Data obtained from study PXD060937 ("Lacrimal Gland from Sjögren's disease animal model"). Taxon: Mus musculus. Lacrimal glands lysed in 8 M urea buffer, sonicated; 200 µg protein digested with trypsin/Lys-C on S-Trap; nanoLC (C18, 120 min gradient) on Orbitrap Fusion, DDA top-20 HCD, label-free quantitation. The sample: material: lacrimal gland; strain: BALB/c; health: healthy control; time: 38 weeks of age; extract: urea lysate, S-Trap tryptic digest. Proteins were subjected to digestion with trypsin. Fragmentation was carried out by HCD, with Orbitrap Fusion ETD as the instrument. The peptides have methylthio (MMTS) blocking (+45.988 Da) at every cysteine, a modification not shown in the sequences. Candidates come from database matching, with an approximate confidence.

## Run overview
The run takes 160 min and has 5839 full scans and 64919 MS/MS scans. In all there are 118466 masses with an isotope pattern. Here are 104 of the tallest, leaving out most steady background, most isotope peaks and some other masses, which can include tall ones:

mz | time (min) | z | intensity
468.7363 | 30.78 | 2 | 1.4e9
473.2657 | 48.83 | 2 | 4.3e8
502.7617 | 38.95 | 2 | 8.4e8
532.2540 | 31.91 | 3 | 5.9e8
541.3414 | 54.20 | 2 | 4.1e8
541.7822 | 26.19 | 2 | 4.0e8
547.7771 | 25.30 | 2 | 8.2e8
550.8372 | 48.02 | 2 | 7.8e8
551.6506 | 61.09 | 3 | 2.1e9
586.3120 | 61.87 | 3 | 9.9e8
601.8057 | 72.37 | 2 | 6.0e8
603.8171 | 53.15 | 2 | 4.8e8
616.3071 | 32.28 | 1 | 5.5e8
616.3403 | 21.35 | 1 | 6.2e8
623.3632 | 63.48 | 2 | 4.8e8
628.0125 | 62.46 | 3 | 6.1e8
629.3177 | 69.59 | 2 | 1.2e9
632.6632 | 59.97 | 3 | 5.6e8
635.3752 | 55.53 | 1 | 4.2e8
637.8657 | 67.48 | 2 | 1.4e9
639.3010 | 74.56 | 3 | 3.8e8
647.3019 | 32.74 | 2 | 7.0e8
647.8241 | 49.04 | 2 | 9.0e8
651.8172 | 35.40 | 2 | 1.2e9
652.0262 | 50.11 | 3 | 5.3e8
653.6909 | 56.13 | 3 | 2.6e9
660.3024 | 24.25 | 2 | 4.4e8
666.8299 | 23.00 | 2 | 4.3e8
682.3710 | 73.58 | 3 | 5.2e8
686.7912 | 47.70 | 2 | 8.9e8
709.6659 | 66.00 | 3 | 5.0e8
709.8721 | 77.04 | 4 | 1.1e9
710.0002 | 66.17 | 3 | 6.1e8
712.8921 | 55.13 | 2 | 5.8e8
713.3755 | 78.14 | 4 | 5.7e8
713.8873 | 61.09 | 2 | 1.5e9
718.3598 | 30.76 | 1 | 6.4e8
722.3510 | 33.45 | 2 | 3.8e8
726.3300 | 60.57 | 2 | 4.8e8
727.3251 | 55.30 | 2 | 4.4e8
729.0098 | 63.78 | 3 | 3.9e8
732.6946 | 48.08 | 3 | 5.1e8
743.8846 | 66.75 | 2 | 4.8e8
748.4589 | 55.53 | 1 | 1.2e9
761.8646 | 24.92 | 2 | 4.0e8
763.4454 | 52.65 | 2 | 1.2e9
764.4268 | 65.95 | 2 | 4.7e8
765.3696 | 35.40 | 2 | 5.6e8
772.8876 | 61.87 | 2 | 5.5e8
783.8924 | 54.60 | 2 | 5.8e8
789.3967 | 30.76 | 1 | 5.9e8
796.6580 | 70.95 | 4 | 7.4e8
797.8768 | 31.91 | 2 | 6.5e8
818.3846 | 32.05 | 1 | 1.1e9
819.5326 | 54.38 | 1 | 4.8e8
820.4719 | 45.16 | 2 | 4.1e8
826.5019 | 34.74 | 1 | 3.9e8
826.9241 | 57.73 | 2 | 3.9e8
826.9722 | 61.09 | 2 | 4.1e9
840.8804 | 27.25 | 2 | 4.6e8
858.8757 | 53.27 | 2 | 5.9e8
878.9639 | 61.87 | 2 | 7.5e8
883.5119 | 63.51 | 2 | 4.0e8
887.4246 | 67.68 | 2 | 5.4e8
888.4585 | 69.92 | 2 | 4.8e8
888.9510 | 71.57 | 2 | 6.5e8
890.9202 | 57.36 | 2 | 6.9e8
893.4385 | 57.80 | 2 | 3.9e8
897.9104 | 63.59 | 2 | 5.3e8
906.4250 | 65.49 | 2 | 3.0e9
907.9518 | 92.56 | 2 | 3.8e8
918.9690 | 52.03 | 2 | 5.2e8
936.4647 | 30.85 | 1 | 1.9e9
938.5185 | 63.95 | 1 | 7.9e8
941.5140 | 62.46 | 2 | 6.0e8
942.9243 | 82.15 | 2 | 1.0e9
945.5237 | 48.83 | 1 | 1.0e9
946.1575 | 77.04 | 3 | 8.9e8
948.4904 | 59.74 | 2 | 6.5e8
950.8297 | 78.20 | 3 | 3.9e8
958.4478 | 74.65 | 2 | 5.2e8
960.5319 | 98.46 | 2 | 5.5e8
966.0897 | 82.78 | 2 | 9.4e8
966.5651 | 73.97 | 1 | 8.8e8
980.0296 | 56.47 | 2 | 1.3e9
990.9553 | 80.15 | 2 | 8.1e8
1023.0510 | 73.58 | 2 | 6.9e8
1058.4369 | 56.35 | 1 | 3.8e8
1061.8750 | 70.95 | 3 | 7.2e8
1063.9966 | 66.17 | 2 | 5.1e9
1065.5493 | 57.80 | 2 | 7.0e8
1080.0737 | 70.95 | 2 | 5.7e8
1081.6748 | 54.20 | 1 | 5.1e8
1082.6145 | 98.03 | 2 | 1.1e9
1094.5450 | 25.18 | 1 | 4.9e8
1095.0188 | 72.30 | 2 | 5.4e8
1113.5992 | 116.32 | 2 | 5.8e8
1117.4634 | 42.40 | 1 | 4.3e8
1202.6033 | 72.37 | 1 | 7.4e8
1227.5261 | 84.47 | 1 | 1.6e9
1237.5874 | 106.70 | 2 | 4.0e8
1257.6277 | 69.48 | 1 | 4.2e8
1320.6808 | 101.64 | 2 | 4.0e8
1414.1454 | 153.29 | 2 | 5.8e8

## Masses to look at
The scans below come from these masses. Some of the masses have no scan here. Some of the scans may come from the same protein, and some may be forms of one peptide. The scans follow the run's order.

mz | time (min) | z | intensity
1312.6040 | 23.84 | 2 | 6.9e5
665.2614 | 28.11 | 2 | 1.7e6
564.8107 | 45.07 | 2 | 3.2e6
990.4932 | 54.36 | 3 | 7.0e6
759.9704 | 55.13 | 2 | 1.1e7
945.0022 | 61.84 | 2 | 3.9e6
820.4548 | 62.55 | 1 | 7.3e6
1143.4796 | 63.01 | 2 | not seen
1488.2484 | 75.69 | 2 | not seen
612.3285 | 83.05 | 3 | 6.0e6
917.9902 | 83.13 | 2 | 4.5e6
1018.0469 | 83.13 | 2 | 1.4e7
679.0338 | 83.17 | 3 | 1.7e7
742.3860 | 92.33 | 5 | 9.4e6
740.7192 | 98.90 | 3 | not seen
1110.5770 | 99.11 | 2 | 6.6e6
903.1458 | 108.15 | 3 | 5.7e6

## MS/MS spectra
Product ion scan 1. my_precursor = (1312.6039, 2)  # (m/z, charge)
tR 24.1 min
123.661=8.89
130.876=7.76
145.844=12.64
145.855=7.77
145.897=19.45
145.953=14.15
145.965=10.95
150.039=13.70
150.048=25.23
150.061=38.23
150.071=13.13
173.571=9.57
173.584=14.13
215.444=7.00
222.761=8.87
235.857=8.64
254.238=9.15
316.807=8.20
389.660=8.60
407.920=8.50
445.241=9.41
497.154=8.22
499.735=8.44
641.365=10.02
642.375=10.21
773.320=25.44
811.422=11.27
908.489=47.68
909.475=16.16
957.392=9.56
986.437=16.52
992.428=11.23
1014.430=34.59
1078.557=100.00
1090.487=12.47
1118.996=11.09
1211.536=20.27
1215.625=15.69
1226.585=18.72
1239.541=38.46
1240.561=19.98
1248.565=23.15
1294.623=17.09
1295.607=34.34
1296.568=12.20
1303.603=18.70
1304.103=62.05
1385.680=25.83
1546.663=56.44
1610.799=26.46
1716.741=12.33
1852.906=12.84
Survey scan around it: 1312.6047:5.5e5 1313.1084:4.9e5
Fragment ions: y5 445.241; y7 +PV 641.365; y9 +P[+15.9949]G 811.422; y10 +P 908.489; y12 +P[+15.9949]G 1078.557; y13 +H 1215.625; y15 +P[+15.9949]G 1385.680; y18 +PGA 1610.799; y27^2 1226.585; b8 773.320; b11 +P[+15.9949]GA 1014.430; b14 +PGA 1239.541; b17 +P[+15.9949]GH 1546.663; b19 +P[+15.9949]G 1716.741; b22^2 +PP[+15.9949]G 992.428; b24^2 +PV 1090.487; b25^2 +G 1118.996; a11 986.437; prec-H2O^2 1303.603; prec-NH3^2 1304.103
Match: GDRGENGSP[+15.9949]GAPGAP[+15.9949]GHP[+15.9949]GPP[+15.9949]GPVGPSGK
Est. probability: 35%
Other possibilities: none of these (65%)

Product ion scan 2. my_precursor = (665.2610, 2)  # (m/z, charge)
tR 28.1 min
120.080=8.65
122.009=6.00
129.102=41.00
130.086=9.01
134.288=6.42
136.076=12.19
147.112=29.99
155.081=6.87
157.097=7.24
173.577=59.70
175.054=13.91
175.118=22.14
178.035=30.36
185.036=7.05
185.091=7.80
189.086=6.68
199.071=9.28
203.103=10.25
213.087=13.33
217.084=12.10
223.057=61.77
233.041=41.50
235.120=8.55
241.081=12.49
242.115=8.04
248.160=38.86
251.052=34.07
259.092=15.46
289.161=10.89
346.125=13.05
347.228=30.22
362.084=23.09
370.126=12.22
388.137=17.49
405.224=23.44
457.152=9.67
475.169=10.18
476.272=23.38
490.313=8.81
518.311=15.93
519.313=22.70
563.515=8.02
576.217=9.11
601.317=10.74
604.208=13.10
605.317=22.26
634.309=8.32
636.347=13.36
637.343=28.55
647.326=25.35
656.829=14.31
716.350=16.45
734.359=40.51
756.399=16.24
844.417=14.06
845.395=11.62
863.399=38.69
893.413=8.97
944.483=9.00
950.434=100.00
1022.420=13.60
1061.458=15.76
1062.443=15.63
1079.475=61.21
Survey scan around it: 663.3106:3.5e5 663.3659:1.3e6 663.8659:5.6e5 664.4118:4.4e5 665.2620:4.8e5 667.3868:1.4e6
Fragment ions: y1 +K 147.112; y2 +T 248.160; y3 +V 347.228; y4 +E 476.272; y5 +E 605.317; y6 +E 734.359; y7 +E 863.399; y8 +S 950.434; y9 +E 1079.475; b2 +CT 251.052; y1-H2O 129.102; y1-NH3 130.086; y6-H2O 716.350; y7-H2O 845.395; y9-H2O 1061.458; y9-NH3 1062.443; b2-H2O 233.041; b3-H2O 362.084; a1 122.009; a2 223.057; internal ES-CO 189.086; internal ES-H2O 199.071; internal ES 217.084; internal EE-H2O 241.081; internal EE 259.092; internal ESE 346.125; internal EEE-H2O 370.126; internal EEE 388.137; internal ESEE 475.169
Match: CTESEEEEVTK
Est. probability: 99%

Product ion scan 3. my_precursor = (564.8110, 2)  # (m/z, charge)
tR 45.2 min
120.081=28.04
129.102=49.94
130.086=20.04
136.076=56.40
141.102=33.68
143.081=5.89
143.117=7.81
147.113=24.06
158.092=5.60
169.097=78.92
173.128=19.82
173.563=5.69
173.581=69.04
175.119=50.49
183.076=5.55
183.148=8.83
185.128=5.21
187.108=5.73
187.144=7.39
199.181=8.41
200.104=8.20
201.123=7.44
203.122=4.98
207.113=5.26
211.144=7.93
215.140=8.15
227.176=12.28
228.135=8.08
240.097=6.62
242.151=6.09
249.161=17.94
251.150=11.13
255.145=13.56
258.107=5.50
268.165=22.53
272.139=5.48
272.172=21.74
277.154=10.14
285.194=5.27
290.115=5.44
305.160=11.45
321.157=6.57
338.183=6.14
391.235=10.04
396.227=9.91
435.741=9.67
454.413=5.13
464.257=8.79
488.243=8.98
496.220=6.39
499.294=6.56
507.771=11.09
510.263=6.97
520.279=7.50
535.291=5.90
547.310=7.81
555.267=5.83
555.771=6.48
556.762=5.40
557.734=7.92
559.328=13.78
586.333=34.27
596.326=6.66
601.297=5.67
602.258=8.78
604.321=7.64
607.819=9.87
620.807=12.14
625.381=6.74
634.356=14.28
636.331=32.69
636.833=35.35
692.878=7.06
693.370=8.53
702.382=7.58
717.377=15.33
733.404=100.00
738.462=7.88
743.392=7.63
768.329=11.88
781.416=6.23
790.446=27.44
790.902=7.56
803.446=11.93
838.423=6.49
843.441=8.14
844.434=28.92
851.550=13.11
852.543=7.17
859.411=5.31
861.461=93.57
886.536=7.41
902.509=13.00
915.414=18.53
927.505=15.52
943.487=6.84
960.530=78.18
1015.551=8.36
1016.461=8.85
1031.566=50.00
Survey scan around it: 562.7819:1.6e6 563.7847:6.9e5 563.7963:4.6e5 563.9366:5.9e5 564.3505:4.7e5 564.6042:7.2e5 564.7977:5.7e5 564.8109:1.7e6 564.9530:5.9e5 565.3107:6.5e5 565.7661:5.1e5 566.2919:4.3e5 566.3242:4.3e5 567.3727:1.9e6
Fragment ions: y1 +R 175.119; y2 +P 272.172; y4 +NL 499.294; y5 +S 586.333; y6 +F 733.404; y7 +Q 861.461; y8 +V 960.530; y9 +A 1031.566; b2 +PA 169.097; b3 +V 268.165; b4 +Q 396.227; y1-NH3 158.092; y2-NH3 255.145; y7-H2O 843.441; y7-NH3 844.434; y8-NH3 943.487; y9-NH3^2 507.771; a2 141.102; internal LP-CO 183.148; internal LP 211.144; internal VQ 228.135; imm F 120.081
Match: PAVQFSNLPR
Est. probability: 99%

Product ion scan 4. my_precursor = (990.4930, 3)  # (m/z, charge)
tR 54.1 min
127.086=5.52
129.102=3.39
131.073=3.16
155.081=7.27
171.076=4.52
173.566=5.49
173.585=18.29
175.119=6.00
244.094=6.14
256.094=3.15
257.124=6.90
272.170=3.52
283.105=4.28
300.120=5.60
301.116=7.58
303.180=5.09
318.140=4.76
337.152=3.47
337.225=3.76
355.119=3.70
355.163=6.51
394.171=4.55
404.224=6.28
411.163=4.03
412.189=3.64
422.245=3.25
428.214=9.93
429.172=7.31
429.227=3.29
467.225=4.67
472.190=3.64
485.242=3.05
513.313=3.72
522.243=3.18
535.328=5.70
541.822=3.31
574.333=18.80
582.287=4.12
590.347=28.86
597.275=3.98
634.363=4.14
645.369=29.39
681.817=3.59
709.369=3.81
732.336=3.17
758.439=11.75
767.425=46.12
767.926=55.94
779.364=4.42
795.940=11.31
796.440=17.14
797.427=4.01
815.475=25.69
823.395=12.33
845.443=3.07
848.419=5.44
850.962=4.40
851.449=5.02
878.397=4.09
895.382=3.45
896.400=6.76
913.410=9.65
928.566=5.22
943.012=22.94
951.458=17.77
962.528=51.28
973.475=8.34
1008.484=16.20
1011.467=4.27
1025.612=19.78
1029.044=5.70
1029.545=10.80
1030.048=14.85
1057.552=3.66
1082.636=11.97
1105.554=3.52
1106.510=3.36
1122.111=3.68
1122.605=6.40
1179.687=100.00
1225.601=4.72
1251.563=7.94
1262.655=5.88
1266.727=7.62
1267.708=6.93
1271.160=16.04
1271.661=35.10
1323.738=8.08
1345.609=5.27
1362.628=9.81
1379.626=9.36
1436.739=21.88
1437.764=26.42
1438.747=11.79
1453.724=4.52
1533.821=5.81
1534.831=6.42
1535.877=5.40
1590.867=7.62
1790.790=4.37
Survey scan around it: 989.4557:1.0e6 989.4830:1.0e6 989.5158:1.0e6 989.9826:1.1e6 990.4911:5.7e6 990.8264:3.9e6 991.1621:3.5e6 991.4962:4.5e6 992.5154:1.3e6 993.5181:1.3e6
Fragment ions: y1 +R 175.119; y3 +GA 303.180; y4 +T 404.224; y6 +GL 574.333; y7 +A 645.369; y9 +GI 815.475; y10 +L 928.566; y11 +P 1025.612; y11^2 513.313; y12 +G 1082.636; y12^2 541.822; y13 +P 1179.687; y13^2 590.347; y14 +S 1266.727; y15 +G 1323.738; y17 +PP[+15.9949] 1533.821; y17^2 767.425; y18 +G 1590.867; y18^2 795.940; y23^2 1029.044; y24^2 +G 1057.552; y28^2 1271.160; b3 +GDA 244.094; b4 +G 301.116; b5 +Q 429.172; b10 913.410; b14 1251.563; b15 +Q 1379.626; b20 1790.790; b25^2 1106.510; y19-H2O^2 850.962; y19-NH3^2 851.449; y28-NH3^2 1262.655; b4-H2O 283.105; b5-H2O 411.163; b10-H2O 895.382; internal GP-CO 127.086; internal GP 155.081; internal P[+15.9949]G 171.076; internal AGQ 257.124; internal P[+15.9949]GE 300.120; internal PP[+15.9949]GS 355.163; internal P[+15.9949]GEK 428.214; internal PP[+15.9949]GAQ 467.225; internal PGPLGI 535.328; internal P[+15.9949]GEKGP 582.287; y17^2 iso1 767.926; y18^2 iso1 796.440; y23^2 iso1 1029.545; y23^2 iso2 1030.048; y28^2 iso1 1271.661; y17 iso1 1534.831
Match: GDAGQP[+15.9949]GEKGPP[+15.9949]GAQGPP[+15.9949]GSPGPLGIAGLTGAR
Est. probability: 65%
Other possibilities: none of these (35%)

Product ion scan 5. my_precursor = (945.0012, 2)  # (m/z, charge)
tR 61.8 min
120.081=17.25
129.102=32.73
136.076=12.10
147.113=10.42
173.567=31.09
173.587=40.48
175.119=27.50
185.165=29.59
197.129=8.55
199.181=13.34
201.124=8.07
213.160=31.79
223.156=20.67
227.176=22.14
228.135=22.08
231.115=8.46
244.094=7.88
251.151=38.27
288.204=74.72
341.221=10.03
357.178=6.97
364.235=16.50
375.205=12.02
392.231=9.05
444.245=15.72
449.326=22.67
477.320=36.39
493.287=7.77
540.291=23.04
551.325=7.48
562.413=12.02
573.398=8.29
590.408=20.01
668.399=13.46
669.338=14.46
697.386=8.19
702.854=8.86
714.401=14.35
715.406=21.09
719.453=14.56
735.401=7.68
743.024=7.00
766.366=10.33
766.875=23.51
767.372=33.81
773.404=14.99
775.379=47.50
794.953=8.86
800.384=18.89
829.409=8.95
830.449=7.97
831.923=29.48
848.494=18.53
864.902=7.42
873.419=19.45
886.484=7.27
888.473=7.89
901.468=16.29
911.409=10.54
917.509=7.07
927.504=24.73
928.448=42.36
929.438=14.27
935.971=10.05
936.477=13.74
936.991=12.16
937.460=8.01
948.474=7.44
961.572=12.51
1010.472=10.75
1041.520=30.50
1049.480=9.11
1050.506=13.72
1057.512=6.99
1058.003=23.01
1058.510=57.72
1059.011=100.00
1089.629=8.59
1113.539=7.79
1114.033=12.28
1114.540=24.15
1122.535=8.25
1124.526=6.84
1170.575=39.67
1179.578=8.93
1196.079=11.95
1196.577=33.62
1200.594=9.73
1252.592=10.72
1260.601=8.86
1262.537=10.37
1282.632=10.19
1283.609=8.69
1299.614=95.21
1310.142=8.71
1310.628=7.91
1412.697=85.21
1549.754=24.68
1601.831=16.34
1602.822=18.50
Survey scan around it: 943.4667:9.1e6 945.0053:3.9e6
Fragment ions: y1 +R 175.119; y2 +I 288.204; y4 +HD 540.291; y5 +E 669.338; y6 +M 800.384; y7 +Q 928.448; y8 +L 1041.520; y9 +E 1170.575; y10 +E 1299.614; y11 +L 1412.697; y12 +H 1549.754; y12^2 775.379; y13^2 +L 831.923; y14^2 +L 888.473; b2 +LL 227.176; b4 +LH 477.320; b5 +L 590.408; b6 +E 719.453; b7 +E 848.494; b8 +L 961.572; b9 +Q 1089.629; b13 1601.831; y7-NH3 911.409; y12-H2O^2 766.366; y12-NH3^2 766.875; a2 199.181; a4 449.326; a5 562.413; prec-NH3^2 936.477; internal LH-CO 223.156; internal LH 251.151; internal LLH 364.235; y12-NH3^2 iso1 767.372; b13 iso1 1602.822
Match: LLLHLEELQMEHDIR
Est. probability: 99%

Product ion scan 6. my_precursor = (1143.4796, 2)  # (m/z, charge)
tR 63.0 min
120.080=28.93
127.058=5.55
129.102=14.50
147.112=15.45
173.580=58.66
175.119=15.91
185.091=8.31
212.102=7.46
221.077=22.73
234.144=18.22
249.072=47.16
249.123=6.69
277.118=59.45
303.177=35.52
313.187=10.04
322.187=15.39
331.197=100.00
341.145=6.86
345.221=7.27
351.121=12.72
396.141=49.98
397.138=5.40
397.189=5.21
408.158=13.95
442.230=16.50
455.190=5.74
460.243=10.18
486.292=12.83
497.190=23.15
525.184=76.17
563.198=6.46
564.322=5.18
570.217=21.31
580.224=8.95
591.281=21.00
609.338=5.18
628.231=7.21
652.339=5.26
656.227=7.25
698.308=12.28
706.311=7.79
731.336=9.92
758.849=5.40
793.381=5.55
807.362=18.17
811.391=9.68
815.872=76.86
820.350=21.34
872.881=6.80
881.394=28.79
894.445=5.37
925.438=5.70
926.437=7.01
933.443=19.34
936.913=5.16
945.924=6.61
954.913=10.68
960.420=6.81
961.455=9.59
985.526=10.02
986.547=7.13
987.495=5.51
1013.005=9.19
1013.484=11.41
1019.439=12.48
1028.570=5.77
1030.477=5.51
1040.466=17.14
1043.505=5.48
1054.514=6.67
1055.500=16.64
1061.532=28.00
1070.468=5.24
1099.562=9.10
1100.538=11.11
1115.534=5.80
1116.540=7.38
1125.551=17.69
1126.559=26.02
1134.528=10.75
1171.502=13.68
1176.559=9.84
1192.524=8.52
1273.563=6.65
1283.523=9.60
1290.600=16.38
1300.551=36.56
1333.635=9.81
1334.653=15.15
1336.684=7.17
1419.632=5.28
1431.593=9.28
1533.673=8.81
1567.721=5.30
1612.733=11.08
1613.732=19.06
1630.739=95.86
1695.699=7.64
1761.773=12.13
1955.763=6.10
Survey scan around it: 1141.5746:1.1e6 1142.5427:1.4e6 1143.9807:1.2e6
Fragment ions: y1 +K 147.112; y2 +S 234.144; y3 +P 331.197; y4 +E 460.243; y5 +M 591.281; y6 +D 706.311; y7 +N 820.350; y8 +L 933.443; y9 +K 1061.532; y10 +D 1176.559; y11 +N 1290.600; y12 +E 1419.632; y13 +N 1533.673; y14 +P 1630.739; y14^2 815.872; y15 +M 1761.773; y15^2 881.394; y16^2 +E 945.924; y17^2 +F 1019.439; b2 +CV 249.072; b3 +F 396.141; b4 +E 525.184; b5 +M 656.227; b14 1695.699; b16 +ME 1955.763; y1-H2O 129.102; y3-H2O 313.187; y4-H2O 442.230; y9-H2O 1043.505; y11-NH3 1273.563; y14-H2O 1612.733; y14-NH3 1613.732; y14-NH3^2 807.362; y15-NH3^2 872.881; y16-H2O^2 936.913; a2 221.077; a4 497.190; a5 628.231; internal PS 185.091; internal PN 212.102; internal FE-CO 249.123; internal FE 277.118; internal PNE 341.145; internal FEM 408.158; internal PNEN 455.190; internal PNEND 570.217; internal PNENDK 698.308; imm F 120.080
Match: CVFEMPNENDKLNDMEPSK
Est. probability: 99%

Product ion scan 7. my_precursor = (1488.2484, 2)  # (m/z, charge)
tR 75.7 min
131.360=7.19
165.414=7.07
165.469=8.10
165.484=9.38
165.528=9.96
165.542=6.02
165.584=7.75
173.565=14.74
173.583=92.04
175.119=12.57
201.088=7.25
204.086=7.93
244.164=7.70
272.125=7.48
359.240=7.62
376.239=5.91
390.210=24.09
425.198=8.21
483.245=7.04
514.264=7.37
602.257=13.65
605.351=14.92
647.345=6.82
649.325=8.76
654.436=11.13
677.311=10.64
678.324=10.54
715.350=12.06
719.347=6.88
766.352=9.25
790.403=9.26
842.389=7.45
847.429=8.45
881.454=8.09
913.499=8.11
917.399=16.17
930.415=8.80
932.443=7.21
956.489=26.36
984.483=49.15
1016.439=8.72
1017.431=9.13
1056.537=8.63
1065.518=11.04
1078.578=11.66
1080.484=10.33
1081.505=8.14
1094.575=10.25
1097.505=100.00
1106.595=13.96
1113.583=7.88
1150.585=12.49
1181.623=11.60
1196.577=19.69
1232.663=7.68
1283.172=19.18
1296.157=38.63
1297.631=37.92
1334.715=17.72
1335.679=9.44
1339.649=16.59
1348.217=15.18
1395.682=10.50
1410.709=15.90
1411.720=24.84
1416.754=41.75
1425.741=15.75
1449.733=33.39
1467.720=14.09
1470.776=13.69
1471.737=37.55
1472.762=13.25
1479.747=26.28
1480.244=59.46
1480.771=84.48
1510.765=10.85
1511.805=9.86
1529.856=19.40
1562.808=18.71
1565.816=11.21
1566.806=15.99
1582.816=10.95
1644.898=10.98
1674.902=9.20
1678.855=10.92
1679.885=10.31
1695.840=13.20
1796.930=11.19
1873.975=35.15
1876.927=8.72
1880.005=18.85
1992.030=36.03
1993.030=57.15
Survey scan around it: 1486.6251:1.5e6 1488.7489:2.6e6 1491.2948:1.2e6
Fragment ions: y1 +R 175.119; y3 +SQ 390.210; y6 +FND 766.352; y9 +PAY 1097.505; y10 +V 1196.577; y11 +T 1297.631; y12 +I 1410.709; y18 1992.030; b6 677.311; b7 +L 790.403; b8 +G 847.429; b9 +H 984.483; b13 1395.682; b15 +AV 1565.816; y5-NH3 602.257; y9-NH3 1080.484; y14-H2O 1562.808; y19-NH3^2 1056.537; b4-H2O 425.198; b14-NH3 1449.733; b17-H2O^2 881.454; a6 649.325; a9 956.489; prec-NH3^2 1479.747; internal AEA 272.125; y12 iso1 1411.720; prec-NH3^2 iso1 1480.244; b15 iso1 1566.806; y18 iso1 1993.030
Match: EIAEAYLGHPVTNAVITVPAYFNDSQR
Est. probability: 90%

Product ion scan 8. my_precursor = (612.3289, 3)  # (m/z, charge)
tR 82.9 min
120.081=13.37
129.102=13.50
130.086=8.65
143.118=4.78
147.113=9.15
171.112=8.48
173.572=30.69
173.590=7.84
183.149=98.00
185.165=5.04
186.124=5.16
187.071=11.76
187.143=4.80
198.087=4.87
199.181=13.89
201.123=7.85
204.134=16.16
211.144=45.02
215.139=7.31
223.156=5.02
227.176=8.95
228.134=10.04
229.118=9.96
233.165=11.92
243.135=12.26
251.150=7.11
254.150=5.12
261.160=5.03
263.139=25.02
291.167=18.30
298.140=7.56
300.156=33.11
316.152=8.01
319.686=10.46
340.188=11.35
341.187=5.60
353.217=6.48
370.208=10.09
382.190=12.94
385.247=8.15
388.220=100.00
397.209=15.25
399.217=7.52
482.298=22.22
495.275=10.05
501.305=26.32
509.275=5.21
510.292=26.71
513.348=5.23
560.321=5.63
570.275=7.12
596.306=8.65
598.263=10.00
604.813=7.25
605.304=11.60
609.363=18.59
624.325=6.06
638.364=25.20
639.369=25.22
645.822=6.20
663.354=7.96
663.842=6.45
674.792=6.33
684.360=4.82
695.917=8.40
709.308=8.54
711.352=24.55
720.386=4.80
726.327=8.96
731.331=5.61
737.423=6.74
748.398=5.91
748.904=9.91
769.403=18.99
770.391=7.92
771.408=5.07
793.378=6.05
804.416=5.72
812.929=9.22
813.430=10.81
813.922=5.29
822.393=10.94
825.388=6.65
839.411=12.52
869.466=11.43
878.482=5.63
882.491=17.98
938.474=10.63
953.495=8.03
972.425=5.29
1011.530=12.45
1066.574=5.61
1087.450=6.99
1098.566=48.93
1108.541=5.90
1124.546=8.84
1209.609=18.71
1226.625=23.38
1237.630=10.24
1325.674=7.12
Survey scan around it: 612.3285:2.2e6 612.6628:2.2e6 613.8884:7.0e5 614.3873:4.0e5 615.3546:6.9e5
Fragment ions: y1 +K 147.113; y2 +G 204.134; y3 +S 291.167; y4 +P 388.220; y5 +L 501.305; y6 +H 638.364; y6^2 319.686; y7 +M 769.403; y8 +L 882.491; y9 +E 1011.530; y10 +S 1098.566; y11 +Q 1226.625; y12^2 +V 663.354; y14^2 +GL 748.398; y15^2 +E 812.929; y16^2 +L 869.466; b2 +PL 211.144; b3 +E 340.188; b4 +G 397.209; b5 +L 510.292; b6 +V 609.363; b7 +Q 737.423; b9 +SE 953.495; b10 +L 1066.574; y1-H2O 129.102; y1-NH3 130.086; y2-H2O 186.124; y4-H2O 370.208; y11-NH3 1209.609; y11-H2O^2 604.813; y11-NH3^2 605.304; y15-NH3^2 804.416; b7-NH3 720.386; a2 183.149; a5 482.298; internal GL-CO 143.118; internal GL 171.112; internal EG 187.071; internal LE-CO 215.139; internal HL-CO 223.156; internal VQ 228.134; internal LE 243.135; internal HL 251.150; internal LEG 300.156; internal LMH 382.190; internal LMHL 495.275; y14^2 iso1 748.904; y15^2 iso1 813.430
Match: PLEGLVQSELMHLPSGK
Est. probability: 99%

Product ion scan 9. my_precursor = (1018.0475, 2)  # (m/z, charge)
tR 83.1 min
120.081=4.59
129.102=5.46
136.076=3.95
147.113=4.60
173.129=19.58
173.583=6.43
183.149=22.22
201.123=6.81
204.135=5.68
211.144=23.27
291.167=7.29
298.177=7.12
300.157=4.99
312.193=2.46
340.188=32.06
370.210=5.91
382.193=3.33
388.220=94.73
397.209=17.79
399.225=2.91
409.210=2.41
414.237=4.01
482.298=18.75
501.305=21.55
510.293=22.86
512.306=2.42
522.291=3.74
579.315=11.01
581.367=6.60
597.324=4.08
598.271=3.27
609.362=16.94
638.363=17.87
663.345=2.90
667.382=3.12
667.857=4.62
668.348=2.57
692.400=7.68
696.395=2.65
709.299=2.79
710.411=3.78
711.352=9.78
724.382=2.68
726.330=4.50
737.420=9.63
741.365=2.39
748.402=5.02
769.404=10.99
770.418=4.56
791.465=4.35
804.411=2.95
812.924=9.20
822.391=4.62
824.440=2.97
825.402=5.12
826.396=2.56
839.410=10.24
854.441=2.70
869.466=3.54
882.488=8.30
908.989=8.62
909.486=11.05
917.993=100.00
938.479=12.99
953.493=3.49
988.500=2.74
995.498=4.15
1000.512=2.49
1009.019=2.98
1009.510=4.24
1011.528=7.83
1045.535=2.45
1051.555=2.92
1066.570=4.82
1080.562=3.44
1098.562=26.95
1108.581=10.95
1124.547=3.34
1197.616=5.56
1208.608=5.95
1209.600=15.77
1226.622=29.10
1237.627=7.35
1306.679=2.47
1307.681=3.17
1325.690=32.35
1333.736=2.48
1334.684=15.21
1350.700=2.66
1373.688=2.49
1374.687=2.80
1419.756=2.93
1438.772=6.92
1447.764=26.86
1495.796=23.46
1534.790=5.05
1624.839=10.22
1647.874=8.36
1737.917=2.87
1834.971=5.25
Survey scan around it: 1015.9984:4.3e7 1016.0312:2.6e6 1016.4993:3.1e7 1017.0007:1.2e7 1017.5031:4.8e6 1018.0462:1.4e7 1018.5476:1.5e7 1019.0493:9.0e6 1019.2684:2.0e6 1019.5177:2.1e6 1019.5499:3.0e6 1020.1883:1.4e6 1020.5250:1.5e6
Against scan 8, this peptide measures about 200.12 Da heavier. Shared peaks include that scan's y8, y9, y10, y11, y12^2, y14^2, y15^2 and y16^2. Shifted by that mass: scan 8's b4 to 597.324 (b6 here), b5 to 710.411 (b7 here).
Fragment ions: y1 +K 147.113; y2 +G 204.135; y3 +S 291.167; y4 +P 388.220; y5 +L 501.305; y6 +H 638.363; y7 +M 769.404; y8 +L 882.488; y9 +E 1011.528; y10 +S 1098.562; y11 +Q 1226.622; y12 +V 1325.690; y12^2 663.345; y13 +L 1438.772; y14 +G 1495.796; y14^2 748.402; y15 +E 1624.839; y15^2 812.924; y16 +L 1737.917; y16^2 869.466; y17 +P 1834.971; y17^2 917.993; b2 +SI 201.123; b3 +P 298.177; b6 +LEG 597.324; b7 +L 710.411; b14 1534.790; b15 +L 1647.874; b15^2 824.440; y1-H2O 129.102; y4-H2O 370.210; y10-H2O 1080.562; y11-H2O 1208.608; y11-NH3 1209.600; y12-H2O 1307.681; y15-NH3^2 804.411; y17-H2O^2 908.989; y17-NH3^2 909.486; b5-H2O 522.291; b6-H2O 579.315; b7-H2O 692.400; b8-H2O 791.465; a2 173.129; internal IP-CO 183.149; internal IP 211.144; internal LEG 300.157; internal PLE 340.188; internal LMH 382.193; internal PLEG 397.209; internal EGLV 399.225; internal PLEGL 510.293; internal PLEGLV 609.362
Match: SIPLEGLVQSELMHLPSGK
Est. probability: 99%

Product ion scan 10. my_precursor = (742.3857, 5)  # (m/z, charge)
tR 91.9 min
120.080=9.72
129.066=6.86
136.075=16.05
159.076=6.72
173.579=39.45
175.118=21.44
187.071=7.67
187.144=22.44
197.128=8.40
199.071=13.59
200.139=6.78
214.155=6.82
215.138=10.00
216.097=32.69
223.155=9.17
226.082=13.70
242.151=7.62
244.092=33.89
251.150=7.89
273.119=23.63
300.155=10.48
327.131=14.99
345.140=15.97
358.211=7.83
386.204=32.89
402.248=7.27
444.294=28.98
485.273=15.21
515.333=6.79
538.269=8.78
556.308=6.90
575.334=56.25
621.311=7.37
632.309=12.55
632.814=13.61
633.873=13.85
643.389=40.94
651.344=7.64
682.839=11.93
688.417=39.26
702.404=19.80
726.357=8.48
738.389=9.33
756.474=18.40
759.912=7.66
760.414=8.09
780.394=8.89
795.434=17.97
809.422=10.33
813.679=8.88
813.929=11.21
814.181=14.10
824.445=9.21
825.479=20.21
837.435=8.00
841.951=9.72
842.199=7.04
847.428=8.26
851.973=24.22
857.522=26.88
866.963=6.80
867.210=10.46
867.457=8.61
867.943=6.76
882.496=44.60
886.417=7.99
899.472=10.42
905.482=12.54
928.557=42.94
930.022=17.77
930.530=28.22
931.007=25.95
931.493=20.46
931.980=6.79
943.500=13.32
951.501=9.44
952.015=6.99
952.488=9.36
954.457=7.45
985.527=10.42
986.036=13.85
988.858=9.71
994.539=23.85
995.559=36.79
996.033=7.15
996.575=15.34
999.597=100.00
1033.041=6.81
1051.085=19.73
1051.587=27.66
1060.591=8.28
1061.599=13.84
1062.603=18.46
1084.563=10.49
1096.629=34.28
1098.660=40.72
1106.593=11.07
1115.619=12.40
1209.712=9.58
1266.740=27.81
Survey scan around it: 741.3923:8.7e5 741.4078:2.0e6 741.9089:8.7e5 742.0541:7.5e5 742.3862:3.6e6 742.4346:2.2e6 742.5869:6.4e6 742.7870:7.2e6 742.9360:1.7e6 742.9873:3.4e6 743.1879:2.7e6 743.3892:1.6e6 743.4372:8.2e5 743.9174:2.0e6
Fragment ions: y1 +R 175.118; y4 +GVL 444.294; y5 +M 575.334; y6 +L 688.417; y7 +H 825.479; y8 +G 882.496; y10 +TL 1096.629; y11 +L 1209.712; y12 +G 1266.740; y12^2 633.873; y13^2 +H 702.404; y14^2 +D 759.912; y15^2 +A 795.434; y16^2 +I 851.973; y18^2 +GV 930.022; y19^2 +E 994.539; y20^2 +I 1051.085; b2 +NE 244.092; b3 +T 345.140; y19-H2O^2 985.527; y19-NH3^2 986.036; y21-NH3^2 1106.593; b2-H2O 226.082; b3-H2O 327.131; a2 216.097; internal LDA 300.155; imm F 120.080; y14^2 iso1 760.414; y18^2 iso1 930.530; y20^2 iso1 1051.587
Match: NETLDATHLAEFHQIEGVIADHGLTLGHLMGVLR
Est. probability: 99%

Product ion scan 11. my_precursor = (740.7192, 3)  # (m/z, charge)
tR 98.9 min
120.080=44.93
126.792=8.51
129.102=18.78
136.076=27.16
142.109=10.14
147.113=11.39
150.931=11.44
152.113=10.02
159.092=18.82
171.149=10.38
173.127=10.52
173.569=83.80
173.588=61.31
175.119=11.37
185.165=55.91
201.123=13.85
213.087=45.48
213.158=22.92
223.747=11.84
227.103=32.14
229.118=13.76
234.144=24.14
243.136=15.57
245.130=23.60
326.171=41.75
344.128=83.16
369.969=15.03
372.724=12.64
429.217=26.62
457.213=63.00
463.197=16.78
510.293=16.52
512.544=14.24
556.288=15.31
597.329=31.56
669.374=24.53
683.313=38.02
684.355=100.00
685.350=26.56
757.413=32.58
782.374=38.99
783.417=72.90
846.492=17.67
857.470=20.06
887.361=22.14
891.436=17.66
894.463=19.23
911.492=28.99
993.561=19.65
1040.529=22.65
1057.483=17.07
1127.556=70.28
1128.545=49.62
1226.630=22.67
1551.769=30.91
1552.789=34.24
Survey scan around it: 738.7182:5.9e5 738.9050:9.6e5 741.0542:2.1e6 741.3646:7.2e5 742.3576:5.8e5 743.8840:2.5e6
Fragment ions: y1 +K 147.113; y2 +S 234.144; y4 +YL 510.293; y5 +S 597.329; y6 +S 684.355; y7 +V 783.417; y8 +Q 911.492; y9 +E 1040.529; y10 +S 1127.556; y11 +V 1226.630; y14 +PEV 1551.769; b2 +LV 213.158; b5 +PDM 556.288; b6 +I 669.374; y1-H2O 129.102; y8-NH3 894.463; a2 185.165; internal PEV 326.171; internal PDM 344.128; internal PDMI 457.213; imm Y 136.076
Match: LVPDMIPEVVSEQVSSYLSK
Est. probability: 99%

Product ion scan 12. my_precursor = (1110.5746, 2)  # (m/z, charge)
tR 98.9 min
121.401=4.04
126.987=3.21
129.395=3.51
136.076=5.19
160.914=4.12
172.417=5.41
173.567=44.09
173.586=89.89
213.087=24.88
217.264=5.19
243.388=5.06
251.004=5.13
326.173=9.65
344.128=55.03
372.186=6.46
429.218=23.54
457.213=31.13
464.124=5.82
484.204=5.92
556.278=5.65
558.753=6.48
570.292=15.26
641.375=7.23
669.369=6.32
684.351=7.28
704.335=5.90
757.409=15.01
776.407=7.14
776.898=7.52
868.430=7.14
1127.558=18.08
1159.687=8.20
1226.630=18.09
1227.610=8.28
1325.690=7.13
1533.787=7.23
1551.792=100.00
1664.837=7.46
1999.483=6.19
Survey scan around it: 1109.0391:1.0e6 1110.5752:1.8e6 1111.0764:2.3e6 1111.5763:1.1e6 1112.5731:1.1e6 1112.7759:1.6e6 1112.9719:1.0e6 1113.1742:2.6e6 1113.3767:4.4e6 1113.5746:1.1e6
Same neutral mass as scan 11, in a different charge state and at about the same time. Shared peaks include scan 11's b5, b6, y6, y10, y11 and y14.
Fragment ions: y6 684.351; y10 1127.558; y11 +V 1226.630; y12 +V 1325.690; y14 +PE 1551.792; y14^2 776.407; b5 556.278; b6 +I 669.369; y14-H2O 1533.787; internal PEV 326.173; internal PDM 344.128; internal PDMI 457.213; imm Y 136.076
Match: LVPDMIPEVVSEQVSSYLSK
Est. probability: 90%

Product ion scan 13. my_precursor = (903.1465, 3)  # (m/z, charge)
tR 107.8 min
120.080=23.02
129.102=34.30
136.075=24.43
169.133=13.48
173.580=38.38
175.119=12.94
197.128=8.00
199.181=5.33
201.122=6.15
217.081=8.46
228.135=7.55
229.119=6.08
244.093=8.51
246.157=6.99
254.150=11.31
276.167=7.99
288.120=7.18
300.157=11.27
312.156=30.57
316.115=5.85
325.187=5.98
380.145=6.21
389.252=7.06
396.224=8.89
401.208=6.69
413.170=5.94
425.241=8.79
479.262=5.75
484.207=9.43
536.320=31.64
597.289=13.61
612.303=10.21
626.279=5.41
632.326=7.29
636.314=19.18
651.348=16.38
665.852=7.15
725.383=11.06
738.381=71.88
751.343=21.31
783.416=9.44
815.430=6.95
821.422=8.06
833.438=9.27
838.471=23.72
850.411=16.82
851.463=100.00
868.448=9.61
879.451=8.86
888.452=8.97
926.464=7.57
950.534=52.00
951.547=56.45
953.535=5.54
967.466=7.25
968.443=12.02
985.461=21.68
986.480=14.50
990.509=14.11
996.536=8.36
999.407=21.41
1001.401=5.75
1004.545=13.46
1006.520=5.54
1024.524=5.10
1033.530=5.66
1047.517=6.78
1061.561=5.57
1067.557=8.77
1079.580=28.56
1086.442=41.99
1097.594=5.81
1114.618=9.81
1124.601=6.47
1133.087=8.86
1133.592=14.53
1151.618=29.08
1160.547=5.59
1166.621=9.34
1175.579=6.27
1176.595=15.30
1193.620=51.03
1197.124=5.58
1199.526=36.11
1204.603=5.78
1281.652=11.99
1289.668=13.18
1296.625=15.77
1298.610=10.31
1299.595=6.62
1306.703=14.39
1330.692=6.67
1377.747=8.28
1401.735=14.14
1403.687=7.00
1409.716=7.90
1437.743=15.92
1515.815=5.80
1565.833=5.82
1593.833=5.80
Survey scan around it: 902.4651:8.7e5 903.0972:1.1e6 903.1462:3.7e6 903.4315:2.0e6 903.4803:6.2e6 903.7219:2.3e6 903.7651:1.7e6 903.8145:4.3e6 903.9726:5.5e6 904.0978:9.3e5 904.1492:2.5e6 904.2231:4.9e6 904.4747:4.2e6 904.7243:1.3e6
Fragment ions: y1 +R 175.119; y2 +T 276.167; y3 +I 389.252; y4 +F 536.320; y5 +D 651.348; y6 +S 738.381; y7 +I 851.463; y8 +V 950.534; y9 +E 1079.580; y10 +N 1193.620; y11 +L 1306.703; y12 +A 1377.747; y18^2 1006.520; b8 838.471; b9 +L 951.547; b10 +Y 1114.618; b12 +TD 1330.692; b12^2 665.852; b13 +A 1401.735; b16^2 +LNE 879.451; y9-H2O 1061.561; y10-NH3 1176.595; y11-NH3 1289.668; b3-H2O^2 169.133; b10-NH3 1097.594; a2 199.181; internal IS 201.122; internal TD 217.081; internal LN 228.135; internal EV 229.119; internal NE 244.093; internal TDA 288.120; internal DAL 300.157; internal DEA 316.115; internal YTD 380.145; internal PDEA 413.170; internal PDEAA 484.207; internal PDEAAL 597.289; imm F 120.080; imm Y 136.075
Match: LLKPDEAALYTDALNEVISDFITR
Est. probability: 99%

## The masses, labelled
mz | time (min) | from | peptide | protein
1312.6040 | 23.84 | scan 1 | GDRGENGSP[+15.9949]GAPGAP[+15.9949]GHP[+15.9949]GPP[+15.9949]GPVGPSGK (only a guess) | Col3a1, if the peptide is right
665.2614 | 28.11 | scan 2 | CTESEEEEVTK | Usp14
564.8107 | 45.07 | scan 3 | PAVQFSNLPR | Ddi2
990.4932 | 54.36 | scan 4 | GDAGQP[+15.9949]GEKGPP[+15.9949]GAQGPP[+15.9949]GSPGPLGIAGLTGAR (uncertain) | Col3a1, if the peptide is right
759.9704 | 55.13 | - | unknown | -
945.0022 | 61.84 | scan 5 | LLLHLEELQMEHDIR | Mov10
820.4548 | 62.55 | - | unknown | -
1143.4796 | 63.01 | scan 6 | CVFEMPNENDKLNDMEPSK | Vapa
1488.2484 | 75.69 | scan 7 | EIAEAYLGHPVTNAVITVPAYFNDSQR | Hspa1a (or a close relative)
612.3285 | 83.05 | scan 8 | PLEGLVQSELMHLPSGK | Farsa
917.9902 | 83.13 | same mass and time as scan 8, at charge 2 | PLEGLVQSELMHLPSGK | Farsa
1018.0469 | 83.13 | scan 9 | SIPLEGLVQSELMHLPSGK | Farsa
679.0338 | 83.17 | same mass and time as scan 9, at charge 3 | SIPLEGLVQSELMHLPSGK | Farsa
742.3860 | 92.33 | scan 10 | NETLDATHLAEFHQIEGVIADHGLTLGHLMGVLR | Farsa
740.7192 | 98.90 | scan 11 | LVPDMIPEVVSEQVSSYLSK | Cndp2
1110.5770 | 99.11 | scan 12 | LVPDMIPEVVSEQVSSYLSK | Cndp2
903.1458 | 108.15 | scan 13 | LLKPDEAALYTDALNEVISDFITR | Cyp27a1

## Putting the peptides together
- Scans 8, 9 and 10: 3 peptides of Phenylalanine--tRNA ligase alpha subunit (Farsa, Q8C0C7). These scans cover residues 83-101 and 359-392 of its 508 residues.